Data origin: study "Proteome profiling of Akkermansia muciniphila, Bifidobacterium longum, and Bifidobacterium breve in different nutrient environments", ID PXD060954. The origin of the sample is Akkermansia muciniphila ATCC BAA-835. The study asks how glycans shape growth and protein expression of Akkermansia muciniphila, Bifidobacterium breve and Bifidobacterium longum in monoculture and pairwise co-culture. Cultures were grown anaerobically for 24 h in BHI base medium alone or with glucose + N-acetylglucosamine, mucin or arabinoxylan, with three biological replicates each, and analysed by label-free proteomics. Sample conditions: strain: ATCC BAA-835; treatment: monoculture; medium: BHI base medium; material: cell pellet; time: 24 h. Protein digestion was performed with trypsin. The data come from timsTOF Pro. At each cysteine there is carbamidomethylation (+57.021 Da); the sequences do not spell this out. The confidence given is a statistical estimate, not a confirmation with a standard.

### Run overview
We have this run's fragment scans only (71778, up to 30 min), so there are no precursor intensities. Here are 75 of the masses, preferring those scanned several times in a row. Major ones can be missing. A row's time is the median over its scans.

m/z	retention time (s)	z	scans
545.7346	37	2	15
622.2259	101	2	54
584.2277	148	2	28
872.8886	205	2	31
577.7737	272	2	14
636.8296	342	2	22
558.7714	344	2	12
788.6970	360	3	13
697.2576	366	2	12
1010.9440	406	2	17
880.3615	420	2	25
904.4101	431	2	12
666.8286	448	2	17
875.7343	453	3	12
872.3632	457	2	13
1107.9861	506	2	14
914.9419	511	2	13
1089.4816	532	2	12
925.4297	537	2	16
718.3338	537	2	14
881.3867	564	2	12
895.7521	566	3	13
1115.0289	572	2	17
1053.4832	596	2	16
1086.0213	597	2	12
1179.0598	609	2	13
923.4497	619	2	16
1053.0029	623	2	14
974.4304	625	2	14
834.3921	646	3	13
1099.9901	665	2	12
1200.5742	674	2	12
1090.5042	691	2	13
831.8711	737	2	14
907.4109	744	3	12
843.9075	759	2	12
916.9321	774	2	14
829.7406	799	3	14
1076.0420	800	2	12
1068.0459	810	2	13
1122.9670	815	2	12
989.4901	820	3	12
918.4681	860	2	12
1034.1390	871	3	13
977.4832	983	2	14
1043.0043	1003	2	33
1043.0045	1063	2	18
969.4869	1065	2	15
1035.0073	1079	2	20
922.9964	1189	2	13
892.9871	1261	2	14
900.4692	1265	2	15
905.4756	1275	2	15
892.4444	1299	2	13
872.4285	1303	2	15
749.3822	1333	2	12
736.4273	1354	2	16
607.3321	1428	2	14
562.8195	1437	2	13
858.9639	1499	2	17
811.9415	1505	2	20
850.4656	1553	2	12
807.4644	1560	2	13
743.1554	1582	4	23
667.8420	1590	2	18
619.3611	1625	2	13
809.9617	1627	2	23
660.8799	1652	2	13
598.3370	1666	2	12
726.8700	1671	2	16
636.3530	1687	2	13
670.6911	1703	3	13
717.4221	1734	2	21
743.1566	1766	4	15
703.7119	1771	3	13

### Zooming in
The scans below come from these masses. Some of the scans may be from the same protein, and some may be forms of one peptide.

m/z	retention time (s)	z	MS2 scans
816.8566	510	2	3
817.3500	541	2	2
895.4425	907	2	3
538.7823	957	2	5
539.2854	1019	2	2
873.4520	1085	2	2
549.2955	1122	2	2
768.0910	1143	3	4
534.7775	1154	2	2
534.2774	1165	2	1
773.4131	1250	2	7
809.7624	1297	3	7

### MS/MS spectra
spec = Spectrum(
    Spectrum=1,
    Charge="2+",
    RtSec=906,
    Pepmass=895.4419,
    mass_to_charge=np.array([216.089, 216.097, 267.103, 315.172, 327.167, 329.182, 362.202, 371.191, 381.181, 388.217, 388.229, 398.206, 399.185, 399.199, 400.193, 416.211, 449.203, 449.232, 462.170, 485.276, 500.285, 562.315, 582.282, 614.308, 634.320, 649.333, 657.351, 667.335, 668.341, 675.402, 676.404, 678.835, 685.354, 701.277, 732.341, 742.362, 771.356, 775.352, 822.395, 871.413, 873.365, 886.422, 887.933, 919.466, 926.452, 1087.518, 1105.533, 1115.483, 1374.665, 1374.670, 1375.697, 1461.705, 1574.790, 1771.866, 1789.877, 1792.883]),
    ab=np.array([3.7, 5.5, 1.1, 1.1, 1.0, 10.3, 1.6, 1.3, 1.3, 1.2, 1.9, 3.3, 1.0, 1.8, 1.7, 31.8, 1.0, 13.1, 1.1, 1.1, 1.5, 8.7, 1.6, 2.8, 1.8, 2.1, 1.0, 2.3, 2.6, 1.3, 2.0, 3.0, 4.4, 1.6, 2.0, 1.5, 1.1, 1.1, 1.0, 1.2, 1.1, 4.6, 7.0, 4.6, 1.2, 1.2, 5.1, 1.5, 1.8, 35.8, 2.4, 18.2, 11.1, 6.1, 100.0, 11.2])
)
Shortlist:
1. TNISPTAGEDEILSQSK (99%)
Explained peaks: 1789.877 = precursor | 1374.670 = y13 | 416.211 = b4 | 1461.705 = y14 | 449.232 = y4 | 1574.790 = y15 | 329.182 = b3 | 562.315 = y5 | 216.097 = b2 | 1105.533 = y10 | 919.466 = y8 | 886.422 = precursor-H2O++ | 685.354 = b7 | 398.206 = b4-H2O | 678.835 = y13-H2O++ | 614.308 = b6 | 667.335 = b7-H2O | 362.202 = y3 | 742.362 = b8 | 1115.483 = b11 | 675.402 = y6 | 871.413 = b9 | 1087.518 = y10-H2O | 388.217 = a4 | 327.167 = internal PTAG | 399.185 = b4-NH3 | 657.351 = a7

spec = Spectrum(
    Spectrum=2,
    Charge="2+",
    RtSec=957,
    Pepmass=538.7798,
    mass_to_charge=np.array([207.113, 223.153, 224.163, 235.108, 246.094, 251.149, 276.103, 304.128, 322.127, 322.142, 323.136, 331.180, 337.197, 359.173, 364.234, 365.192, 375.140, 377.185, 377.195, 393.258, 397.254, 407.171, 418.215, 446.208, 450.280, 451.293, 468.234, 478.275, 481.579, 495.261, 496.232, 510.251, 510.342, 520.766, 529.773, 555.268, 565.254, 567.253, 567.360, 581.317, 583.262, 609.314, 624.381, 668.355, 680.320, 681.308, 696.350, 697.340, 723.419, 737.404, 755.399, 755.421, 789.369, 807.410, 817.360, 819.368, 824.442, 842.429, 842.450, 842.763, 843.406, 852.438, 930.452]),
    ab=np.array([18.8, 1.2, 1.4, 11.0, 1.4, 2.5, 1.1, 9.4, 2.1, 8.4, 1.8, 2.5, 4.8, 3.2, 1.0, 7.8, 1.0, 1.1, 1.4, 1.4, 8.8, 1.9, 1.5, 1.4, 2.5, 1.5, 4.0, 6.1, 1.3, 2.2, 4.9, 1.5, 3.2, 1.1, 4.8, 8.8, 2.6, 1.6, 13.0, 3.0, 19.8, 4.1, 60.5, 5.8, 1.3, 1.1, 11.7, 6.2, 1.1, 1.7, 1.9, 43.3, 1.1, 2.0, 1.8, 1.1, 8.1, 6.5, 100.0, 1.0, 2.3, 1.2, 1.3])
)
Shortlist:
1. SFSMGGLHIK (99%)
Explained peaks: 842.450 = y8 | 624.381 = y6 | 755.421 = y7 | 207.113 = a2 | 567.360 = y5 | 235.108 = b2 | 304.128 = b3-H2O | 397.254 = y3 | 322.142 = b3 | 824.442 = y8-H2O | 365.192 = internal GGLH | 529.773 = precursor-H2O++ | 510.342 = y4 | 359.173 = internal MGGL | 251.149 = internal LH | 495.261 = y9++ | 817.360 = b8 | 680.320 = b7 | 930.452 = b9 | 223.153 = internal LH-CO | 276.103 = internal SMG | 789.369 = a8 | 364.234 = internal LHI

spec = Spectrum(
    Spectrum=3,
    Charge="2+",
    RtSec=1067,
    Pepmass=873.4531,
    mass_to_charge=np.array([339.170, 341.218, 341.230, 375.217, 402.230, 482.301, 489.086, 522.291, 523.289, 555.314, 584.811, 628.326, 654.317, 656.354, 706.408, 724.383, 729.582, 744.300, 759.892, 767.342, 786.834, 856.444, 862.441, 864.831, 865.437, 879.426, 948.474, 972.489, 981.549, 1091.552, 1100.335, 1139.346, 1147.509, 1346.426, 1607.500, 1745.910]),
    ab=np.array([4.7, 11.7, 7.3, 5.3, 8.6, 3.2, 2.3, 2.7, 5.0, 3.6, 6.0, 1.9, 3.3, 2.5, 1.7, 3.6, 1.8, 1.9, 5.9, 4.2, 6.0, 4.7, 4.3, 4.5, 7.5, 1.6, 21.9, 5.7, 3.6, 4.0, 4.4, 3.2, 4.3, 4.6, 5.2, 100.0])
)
Shortlist:
1. NLIVDTAASHTTFDIK (99%)
Explained peaks: 1745.910 = precursor | 948.474 = y8 | 341.218 = b3 | 759.892 = y14++ | 375.217 = y3 | 724.383 = y6 | 555.314 = b5 | 522.291 = y4 | 656.354 = b6

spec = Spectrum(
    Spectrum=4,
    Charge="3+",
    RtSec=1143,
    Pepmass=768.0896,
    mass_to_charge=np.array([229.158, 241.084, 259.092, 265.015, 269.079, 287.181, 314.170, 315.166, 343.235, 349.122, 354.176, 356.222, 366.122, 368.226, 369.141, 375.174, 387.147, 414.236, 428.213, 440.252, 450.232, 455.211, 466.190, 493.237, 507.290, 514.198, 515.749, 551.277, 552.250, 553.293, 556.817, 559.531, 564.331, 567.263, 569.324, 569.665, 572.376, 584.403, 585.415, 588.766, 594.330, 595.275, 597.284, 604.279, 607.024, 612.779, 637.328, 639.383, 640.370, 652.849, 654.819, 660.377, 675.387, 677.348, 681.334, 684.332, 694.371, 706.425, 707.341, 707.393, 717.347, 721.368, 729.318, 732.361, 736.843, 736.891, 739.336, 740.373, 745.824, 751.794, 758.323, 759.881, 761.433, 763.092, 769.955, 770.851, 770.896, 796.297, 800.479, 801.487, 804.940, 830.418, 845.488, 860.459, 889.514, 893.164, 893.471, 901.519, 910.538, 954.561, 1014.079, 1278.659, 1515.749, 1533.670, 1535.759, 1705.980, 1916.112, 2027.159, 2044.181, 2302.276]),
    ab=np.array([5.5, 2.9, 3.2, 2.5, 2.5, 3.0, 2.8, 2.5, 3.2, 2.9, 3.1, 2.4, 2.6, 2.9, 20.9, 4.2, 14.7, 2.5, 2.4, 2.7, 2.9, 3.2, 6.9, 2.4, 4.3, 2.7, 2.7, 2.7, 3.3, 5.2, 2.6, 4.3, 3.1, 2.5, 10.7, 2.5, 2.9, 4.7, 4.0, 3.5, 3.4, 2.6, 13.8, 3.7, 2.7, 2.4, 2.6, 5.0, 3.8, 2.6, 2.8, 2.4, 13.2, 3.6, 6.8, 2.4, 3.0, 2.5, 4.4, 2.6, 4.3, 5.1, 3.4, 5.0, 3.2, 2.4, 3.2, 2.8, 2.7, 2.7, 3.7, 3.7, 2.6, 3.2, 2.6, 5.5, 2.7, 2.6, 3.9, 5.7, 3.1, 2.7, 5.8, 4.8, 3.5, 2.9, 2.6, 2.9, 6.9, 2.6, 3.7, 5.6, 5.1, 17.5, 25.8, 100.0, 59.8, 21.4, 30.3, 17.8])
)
Shortlist:
1. EEQPLPAQGGPVVSITDLKPVK (55%)
2. something else (45%)
Explained peaks: 1705.980 = y17 | 1916.112 = y19 | 2044.181 = y20 | 2027.159 = y20-NH3 | 369.141 = b3-H2O | 387.147 = b3 | 597.284 = b5 | 466.190 = b4-H2O | 229.158 = y2-NH3 | 639.383 = y12-H2O++ | 584.403 = y5 | 507.290 = internal PLPAQ | 800.479 = y7 | 1014.079 = y20-NH3++ | 343.235 = y3 | 259.092 = b2 | 354.176 = internal PAQG | 241.084 = b2-H2O | 901.519 = y18-NH3++

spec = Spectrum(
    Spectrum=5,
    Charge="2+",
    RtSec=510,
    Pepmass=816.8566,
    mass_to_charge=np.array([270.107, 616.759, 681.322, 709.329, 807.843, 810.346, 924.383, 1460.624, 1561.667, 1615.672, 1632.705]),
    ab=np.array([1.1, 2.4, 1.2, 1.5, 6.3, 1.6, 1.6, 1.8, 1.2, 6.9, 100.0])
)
Shortlist:
1. ATDINGHNGDCTVMK (90%)
Explained peaks: 1632.705 = precursor | 807.843 = precursor-H2O++ | 616.759 = y11++ | 1460.624 = y13 | 810.346 = y7 | 924.383 = y8 | 709.329 = b7 | 1561.667 = y14 | 270.107 = b3-H2O

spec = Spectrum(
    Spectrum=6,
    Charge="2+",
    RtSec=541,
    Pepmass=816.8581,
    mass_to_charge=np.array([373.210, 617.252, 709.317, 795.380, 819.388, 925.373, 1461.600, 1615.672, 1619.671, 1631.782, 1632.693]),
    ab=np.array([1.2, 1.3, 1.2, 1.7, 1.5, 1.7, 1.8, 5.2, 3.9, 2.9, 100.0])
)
Shortlist:
1. ATDINGHNGDCTVMK (40%)
2. something else (60%)
Explained peaks: 709.317 = b7

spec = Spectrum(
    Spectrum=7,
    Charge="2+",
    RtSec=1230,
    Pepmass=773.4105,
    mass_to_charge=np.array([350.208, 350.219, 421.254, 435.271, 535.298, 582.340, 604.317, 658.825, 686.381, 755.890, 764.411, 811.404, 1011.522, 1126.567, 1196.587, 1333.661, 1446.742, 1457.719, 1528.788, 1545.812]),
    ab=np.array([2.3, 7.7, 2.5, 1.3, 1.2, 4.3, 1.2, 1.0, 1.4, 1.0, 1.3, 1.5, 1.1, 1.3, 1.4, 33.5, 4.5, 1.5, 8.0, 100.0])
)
Shortlist:
1. VLHANSLNDFLFR (99%)
Explained peaks: 1545.812 = precursor | 1333.661 = y11 | 350.219 = b3 | 1446.742 = y12 | 582.340 = y4 | 421.254 = b4 | 811.404 = y6 | 1196.587 = y10 | 764.411 = precursor-H2O++ | 435.271 = y3 | 535.298 = b5 | 604.317 = b6-H2O | 1011.522 = y8 | 658.825 = y11-NH3++

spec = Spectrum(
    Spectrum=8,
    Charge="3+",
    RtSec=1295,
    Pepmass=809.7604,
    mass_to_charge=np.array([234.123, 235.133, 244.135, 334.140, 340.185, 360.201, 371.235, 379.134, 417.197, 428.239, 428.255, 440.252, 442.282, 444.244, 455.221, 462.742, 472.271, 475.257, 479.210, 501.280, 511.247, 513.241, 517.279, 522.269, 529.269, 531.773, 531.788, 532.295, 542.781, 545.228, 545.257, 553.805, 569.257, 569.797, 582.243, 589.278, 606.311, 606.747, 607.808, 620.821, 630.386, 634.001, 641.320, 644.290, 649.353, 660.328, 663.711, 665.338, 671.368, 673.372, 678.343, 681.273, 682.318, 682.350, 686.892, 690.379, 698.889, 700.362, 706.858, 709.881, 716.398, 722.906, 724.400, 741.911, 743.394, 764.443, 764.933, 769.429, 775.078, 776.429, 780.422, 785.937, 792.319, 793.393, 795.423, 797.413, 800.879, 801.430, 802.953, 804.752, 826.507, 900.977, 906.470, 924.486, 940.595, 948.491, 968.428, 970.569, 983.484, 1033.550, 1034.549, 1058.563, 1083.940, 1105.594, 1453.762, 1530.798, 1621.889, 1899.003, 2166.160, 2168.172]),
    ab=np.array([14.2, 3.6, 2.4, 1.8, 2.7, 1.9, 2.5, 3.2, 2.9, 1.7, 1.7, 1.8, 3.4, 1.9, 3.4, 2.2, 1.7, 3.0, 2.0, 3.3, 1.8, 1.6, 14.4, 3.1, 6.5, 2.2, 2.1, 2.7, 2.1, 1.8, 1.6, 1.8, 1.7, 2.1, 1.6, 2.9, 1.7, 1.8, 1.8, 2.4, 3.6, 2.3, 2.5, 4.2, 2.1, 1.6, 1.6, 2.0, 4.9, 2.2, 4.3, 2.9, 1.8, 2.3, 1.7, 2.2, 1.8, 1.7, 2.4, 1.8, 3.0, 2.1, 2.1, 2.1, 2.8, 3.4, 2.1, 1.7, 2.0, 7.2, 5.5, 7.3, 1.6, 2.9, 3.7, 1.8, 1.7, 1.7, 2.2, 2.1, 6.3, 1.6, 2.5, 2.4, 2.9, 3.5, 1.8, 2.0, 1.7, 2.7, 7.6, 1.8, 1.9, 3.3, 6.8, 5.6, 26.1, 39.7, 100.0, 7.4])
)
Shortlist:
1. NFPGLPLEDVQIAPGSNVHAVPR (90%)
Explained peaks: 2166.160 = y21 | 1899.003 = y18 | 517.279 = y10++ | 234.123 = a2 | 529.269 = b5 | 1530.798 = b15-H2O | 780.422 = y15++ | 442.282 = y4 | 455.221 = internal PGSNV | 501.280 = a5 | 1033.550 = y10 | 340.185 = internal PLE | 371.235 = y3 | 690.379 = y20+++ | 673.372 = y13++ | 722.906 = y14++ | 440.252 = y8++ | 983.484 = b9

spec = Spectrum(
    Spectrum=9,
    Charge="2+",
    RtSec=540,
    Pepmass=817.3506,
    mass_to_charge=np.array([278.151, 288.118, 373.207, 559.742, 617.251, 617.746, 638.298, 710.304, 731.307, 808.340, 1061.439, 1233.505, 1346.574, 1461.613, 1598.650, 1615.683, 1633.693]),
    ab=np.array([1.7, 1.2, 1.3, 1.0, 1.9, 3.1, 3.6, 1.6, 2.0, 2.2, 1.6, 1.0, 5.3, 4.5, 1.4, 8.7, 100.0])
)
Relative to scan 5, the neutral mass is about 0.99 Da heavier. Moved by the same mass, divided by the ion's charge: that scan's b7 to 710.304, y11++ to 617.251, y13 to 1461.613.
Shortlist:
1. ATDIN(+0.98)GHNGDCTVMK (98%)
Explained peaks: 1633.693 = precursor | 1346.574 = y12 | 1461.613 = y13 | 638.298 = y5 | 808.340 = precursor-H2O++ | 731.307 = y13++ | 617.251 = y11++ | 278.151 = y2 | 710.304 = b7 | 1061.439 = y9 | 288.118 = b3 | 1233.505 = y11 | 559.742 = y10++

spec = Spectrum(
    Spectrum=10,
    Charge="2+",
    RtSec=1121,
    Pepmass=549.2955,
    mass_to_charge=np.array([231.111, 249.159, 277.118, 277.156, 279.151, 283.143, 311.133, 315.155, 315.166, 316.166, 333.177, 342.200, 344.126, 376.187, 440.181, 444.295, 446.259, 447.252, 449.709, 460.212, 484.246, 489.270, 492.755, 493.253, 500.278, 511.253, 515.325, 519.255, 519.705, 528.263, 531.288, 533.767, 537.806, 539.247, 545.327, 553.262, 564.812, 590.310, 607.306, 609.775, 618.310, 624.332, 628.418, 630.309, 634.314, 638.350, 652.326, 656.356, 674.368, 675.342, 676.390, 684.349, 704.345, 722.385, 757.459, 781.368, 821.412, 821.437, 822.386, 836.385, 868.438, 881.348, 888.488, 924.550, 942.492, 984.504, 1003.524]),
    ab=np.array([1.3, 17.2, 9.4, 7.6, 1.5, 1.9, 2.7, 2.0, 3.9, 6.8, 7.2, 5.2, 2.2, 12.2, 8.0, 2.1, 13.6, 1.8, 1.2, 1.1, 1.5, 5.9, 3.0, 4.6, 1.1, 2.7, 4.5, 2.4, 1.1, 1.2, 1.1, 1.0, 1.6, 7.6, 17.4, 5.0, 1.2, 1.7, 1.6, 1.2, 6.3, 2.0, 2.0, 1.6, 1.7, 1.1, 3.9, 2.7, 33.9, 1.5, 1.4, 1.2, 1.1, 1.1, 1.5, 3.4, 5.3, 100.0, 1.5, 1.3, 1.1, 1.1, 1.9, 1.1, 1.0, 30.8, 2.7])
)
Shortlist:
1. IYFEVIEGK (99%)
Explained peaks: 821.437 = y7 | 674.368 = y6 | 984.504 = y8 | 545.327 = y5 | 249.159 = a2 | 446.259 = y4 | 376.187 = internal FEV | 277.118 = internal FE | 440.181 = internal YFE | 539.247 = internal YFEV | 277.156 = b2 | 333.177 = y3 | 489.270 = internal FEVI | 342.200 = internal EVI | 553.262 = b4 | 315.166 = y3-H2O | 652.326 = b5 | 492.755 = y8++ | 656.356 = y6-H2O | 624.332 = a5 | 634.314 = b5-H2O | 484.246 = y8-NH3++

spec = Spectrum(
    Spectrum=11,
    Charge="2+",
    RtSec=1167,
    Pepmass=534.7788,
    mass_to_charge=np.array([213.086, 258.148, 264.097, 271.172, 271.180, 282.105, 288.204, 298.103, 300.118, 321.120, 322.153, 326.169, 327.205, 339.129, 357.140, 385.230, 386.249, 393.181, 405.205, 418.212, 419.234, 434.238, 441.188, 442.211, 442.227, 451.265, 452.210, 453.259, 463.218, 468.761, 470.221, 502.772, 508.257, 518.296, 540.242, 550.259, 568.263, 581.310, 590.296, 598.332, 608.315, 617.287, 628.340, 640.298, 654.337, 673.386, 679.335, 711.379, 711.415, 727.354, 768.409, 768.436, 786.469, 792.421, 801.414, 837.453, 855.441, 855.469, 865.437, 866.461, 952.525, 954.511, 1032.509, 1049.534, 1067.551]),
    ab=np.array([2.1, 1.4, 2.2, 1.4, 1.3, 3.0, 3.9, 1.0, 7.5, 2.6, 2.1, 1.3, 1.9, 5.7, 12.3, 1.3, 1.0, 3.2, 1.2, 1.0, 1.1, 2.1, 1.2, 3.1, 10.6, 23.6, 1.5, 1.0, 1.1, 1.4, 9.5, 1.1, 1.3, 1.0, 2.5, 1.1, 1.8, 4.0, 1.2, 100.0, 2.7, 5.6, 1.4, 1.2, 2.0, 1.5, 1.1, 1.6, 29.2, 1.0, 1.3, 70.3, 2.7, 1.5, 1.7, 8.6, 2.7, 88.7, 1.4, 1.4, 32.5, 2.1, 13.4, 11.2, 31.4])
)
Shortlist:
1. DPSGIFYIR picked at isotope +1 (99%)
Explained peaks: 598.332 = y4 | 855.469 = y7 | 768.436 = y6 | 952.525 = y8 | 1067.551 = precursor | 711.415 = y5 | 451.265 = y3 | 357.140 = b4 | 442.227 = a5 | 470.221 = b5 | 837.453 = y7-H2O | 300.118 = b3 | 339.129 = b4-H2O | 617.287 = b6 | 581.310 = y4-NH3 | 288.204 = y2 | 282.105 = b3-H2O | 213.086 = b2 | 434.238 = y3-NH3 | 452.210 = b5-H2O | 419.234 = y7-H2O++

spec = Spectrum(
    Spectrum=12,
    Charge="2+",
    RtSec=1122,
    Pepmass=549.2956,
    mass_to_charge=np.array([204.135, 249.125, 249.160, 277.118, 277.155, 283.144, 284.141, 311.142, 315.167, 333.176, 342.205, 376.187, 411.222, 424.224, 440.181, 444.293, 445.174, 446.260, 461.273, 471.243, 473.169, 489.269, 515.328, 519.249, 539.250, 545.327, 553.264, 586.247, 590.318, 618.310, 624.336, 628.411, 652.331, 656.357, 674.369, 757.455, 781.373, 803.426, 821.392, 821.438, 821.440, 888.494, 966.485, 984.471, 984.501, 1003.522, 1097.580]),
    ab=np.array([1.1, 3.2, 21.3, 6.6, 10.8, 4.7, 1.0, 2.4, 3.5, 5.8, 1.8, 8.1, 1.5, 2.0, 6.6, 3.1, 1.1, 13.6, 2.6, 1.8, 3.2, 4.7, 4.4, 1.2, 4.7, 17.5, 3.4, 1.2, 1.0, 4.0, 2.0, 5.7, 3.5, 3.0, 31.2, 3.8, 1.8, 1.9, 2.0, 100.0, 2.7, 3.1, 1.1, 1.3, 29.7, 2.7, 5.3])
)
Same precursor as scan 10 and at about the same time. Recurring here: that scan's b4, b5, y3, y4, y5, y6, y7 and y8.
Shortlist:
1. IYFEVIEGK (99%)
Explained peaks: 674.369 = y6 | 984.501 = y8 | 249.160 = a2 | 545.327 = y5 | 446.260 = y4 | 277.155 = b2 | 376.187 = internal FEV | 277.118 = internal FE | 440.181 = internal YFE | 333.176 = y3 | 1097.580 = precursor | 489.269 = internal FEVI | 539.250 = internal YFEV | 315.167 = y3-H2O | 652.331 = b5 | 553.264 = b4 | 249.125 = internal FE-CO | 656.357 = y6-H2O | 821.440 = y7 | 424.224 = b3 | 624.336 = a5 | 803.426 = y7-H2O | 471.243 = internal EVIE | 411.222 = y7++ | 204.135 = y2 | 966.485 = y8-H2O

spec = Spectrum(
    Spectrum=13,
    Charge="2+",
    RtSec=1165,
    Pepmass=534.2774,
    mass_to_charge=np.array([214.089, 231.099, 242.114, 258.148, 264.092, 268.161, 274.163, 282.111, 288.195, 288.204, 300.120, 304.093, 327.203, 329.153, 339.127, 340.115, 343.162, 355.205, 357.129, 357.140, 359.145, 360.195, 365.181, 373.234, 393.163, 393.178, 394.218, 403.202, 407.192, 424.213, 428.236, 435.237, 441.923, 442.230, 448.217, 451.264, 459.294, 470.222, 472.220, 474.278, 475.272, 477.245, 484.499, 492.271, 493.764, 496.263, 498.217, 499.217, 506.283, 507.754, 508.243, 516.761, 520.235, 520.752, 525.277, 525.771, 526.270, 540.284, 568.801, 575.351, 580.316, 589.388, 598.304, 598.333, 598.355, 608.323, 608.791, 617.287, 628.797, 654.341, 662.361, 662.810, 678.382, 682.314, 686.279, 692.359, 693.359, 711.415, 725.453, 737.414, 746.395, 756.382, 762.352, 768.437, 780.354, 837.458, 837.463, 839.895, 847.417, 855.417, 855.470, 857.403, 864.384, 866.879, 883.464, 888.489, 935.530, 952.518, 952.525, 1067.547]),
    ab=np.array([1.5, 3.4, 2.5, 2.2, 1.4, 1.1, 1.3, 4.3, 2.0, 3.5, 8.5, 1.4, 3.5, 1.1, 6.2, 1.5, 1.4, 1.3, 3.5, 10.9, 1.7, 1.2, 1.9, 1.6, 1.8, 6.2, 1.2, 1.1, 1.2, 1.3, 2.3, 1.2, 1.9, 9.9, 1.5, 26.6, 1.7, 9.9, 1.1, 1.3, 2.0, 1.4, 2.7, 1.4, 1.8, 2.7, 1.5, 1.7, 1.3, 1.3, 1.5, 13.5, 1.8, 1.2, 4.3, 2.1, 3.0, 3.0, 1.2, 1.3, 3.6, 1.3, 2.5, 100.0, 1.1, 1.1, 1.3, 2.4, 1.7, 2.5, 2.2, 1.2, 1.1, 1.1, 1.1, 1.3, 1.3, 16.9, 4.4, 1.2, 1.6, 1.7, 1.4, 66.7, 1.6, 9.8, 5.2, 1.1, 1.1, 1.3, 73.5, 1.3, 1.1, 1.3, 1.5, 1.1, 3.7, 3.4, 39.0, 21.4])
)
Shortlist:
1. DPSGIFYIR (99%)
Explained peaks: 598.333 = y4 | 855.470 = y7 | 768.437 = y6 | 952.525 = y8 | 451.264 = y3 | 1067.547 = precursor | 711.415 = y5 | 357.140 = b4 | 470.222 = b5 | 442.230 = a5 | 300.120 = b3 | 339.127 = b4-H2O | 837.463 = y7-H2O | 282.111 = b3-H2O | 525.277 = precursor-H2O++ | 288.204 = y2 | 242.114 = internal PSG | 617.287 = b6 | 428.236 = y7++ | 525.771 = precursor-NH3++ | 780.354 = b7 | 762.352 = b7-H2O

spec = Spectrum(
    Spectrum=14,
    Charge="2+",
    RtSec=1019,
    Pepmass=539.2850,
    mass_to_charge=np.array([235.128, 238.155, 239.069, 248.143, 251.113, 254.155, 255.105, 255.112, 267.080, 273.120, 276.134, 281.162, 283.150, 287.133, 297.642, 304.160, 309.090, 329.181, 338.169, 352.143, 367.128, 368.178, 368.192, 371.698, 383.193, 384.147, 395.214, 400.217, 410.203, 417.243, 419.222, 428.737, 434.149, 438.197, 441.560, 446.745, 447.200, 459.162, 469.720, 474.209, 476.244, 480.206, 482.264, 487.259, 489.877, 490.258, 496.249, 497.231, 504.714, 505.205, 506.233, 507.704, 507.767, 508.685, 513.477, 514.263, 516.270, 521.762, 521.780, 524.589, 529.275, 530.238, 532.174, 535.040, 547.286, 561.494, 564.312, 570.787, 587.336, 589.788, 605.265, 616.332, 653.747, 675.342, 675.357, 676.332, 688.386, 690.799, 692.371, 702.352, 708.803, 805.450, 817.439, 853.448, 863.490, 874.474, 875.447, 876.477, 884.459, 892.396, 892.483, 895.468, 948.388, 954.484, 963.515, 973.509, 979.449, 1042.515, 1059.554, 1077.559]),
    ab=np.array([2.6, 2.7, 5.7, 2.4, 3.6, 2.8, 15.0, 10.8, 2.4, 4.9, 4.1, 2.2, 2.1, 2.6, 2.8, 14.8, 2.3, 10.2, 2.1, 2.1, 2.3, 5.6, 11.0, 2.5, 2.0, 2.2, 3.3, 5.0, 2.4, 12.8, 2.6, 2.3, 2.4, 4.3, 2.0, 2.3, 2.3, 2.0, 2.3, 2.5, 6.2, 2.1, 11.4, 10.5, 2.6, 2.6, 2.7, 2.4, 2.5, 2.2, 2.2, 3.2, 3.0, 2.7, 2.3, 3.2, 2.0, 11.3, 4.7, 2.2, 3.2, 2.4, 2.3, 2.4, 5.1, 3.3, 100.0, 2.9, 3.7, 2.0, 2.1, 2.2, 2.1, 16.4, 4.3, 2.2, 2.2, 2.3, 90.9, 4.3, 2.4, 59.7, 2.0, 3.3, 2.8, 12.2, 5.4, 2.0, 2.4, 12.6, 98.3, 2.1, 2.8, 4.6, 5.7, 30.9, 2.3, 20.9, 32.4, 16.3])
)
Shortlist:
1. NASLQFLER (99%)
Explained peaks: 564.312 = y4 | 892.483 = y7 | 692.371 = y5 | 805.450 = y6 | 675.342 = y5-NH3 | 1077.559 = precursor | 255.105 = b3-H2O | 304.160 = y2 | 417.243 = y3 | 874.474 = y7-H2O | 482.264 = y8++ | 368.192 = b4-H2O | 329.181 = internal SLQ | 476.244 = internal SLQF | 963.515 = y8 | 875.447 = y7-NH3 | 547.286 = y4-NH3 | 400.217 = y3-NH3 | 273.120 = b3 | 276.134 = internal QF | 514.263 = b5 | 496.249 = b5-H2O | 287.133 = y2-NH3 | 497.231 = b5-NH3 | 446.745 = y7++

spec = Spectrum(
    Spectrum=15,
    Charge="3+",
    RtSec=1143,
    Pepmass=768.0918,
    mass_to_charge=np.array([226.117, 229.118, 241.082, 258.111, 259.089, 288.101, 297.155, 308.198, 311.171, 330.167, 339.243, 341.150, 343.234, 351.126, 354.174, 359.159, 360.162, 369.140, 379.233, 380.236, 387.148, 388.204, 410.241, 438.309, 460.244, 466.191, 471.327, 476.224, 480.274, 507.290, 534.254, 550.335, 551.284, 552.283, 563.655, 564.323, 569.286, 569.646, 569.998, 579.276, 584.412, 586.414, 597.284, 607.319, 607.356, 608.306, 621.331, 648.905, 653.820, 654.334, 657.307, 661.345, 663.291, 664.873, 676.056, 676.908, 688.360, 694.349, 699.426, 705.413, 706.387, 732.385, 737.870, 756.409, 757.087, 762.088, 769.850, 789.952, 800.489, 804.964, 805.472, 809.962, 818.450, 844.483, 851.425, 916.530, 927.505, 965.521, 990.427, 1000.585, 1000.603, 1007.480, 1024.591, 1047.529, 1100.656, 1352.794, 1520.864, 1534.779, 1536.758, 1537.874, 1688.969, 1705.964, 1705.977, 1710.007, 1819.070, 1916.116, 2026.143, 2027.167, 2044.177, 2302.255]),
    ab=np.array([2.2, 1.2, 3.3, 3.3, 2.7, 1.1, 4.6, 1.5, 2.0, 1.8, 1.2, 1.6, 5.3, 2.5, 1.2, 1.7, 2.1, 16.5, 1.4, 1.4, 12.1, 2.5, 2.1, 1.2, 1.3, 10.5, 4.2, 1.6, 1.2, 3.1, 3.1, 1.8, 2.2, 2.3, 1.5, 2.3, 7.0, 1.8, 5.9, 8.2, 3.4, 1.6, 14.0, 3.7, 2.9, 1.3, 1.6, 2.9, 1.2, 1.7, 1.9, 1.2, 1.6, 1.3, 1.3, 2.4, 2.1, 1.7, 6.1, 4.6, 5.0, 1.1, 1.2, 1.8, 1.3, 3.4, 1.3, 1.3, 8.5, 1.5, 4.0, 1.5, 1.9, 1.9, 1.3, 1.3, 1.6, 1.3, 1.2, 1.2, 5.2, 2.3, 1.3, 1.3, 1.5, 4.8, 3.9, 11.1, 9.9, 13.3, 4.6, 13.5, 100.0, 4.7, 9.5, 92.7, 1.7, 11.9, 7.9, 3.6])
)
Shortlist:
1. EEQPLPAQGGPVVSITDLKPVK (99%)
Explained peaks: 1705.977 = y17 | 1916.116 = y19 | 369.140 = b3-H2O | 597.284 = b5 | 1537.874 = y15 | 387.148 = b3 | 2027.167 = y20-NH3 | 466.191 = b4-H2O | 1819.070 = y18 | 800.489 = y7 | 579.276 = b5-H2O | 2044.177 = y20 | 699.426 = y6 | 343.234 = y3 | 1000.603 = y9 | 1352.794 = y13 | 1688.969 = y17-NH3 | 297.155 = internal PAQ | 705.413 = y14++ | 471.327 = y4 | 1520.864 = y15-NH3 | 2302.255 = precursor | 762.088 = precursor-H2O+++ | 584.412 = y5 | 241.082 = b2-H2O | 507.290 = internal PLPAQ | 259.089 = b2 | 676.908 = y13++ | 1007.480 = b10 | 226.117 = internal QP | 311.171 = internal GGPV | 844.483 = y17-H2O++ | 550.335 = y10++ | 330.167 = internal ITD | 359.159 = a3 | 694.349 = b6 | 2026.143 = y20-H2O | 308.198 = internal PLP | 804.964 = y16++ | 379.233 = internal PLPA | 229.118 = internal DL | 354.174 = internal PAQG | 438.309 = internal LKPV

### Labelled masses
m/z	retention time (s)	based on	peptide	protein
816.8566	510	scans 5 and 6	ATDINGHNGDCTVMK	Aspartyl protease (B2UNU1)
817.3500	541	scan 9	ATDIN(+0.98)GHNGDCTVMK	Aspartyl protease (B2UNU1)
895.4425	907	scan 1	TNISPTAGEDEILSQSK	Type II toxin-antitoxin system RelE/ParE family toxin (B2UNI8)
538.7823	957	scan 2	SFSMGGLHIK	Aspartyl protease (B2UNU1)
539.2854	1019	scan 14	NASLQFLER	Aspartyl protease (B2UNU1)
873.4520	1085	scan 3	NLIVDTAASHTTFDIK	Aspartyl protease (B2UNU1)
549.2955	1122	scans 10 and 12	IYFEVIEGK	Type II toxin-antitoxin system RelE/ParE family toxin (B2UNI8)
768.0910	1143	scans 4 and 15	EEQPLPAQGGPVVSITDLKPVK	Aspartyl protease (B2UNU1)
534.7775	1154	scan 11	DPSGIFYIR picked at isotope +1	Aspartyl protease (B2UNU1)
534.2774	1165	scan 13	DPSGIFYIR	Aspartyl protease (B2UNU1)
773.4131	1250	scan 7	VLHANSLNDFLFR	Type II toxin-antitoxin system RelE/ParE family toxin (B2UNI8)
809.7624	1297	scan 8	NFPGLPLEDVQIAPGSNVHAVPR	Aspartyl protease (B2UNU1)

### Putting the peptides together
- Scans 1, 7, 10 and 12: 3 peptides of Type II toxin-antitoxin system RelE/ParE family toxin (Amuc_0462, B2UNI8). These scans cover residues 64-72 and 78-107 of its 122 residues.
- Scans 2, 3, 5, 8, 9, 11, 13, 14 and 15: 7 peptides of Aspartyl protease (Amuc_0473, B2UNU1). These scans cover residues 25-46, 68-83, 88-110, 116-125, 165-173, 188-196 and 236-250 of its 323 residues. Scans 4 and 6 may belong here too.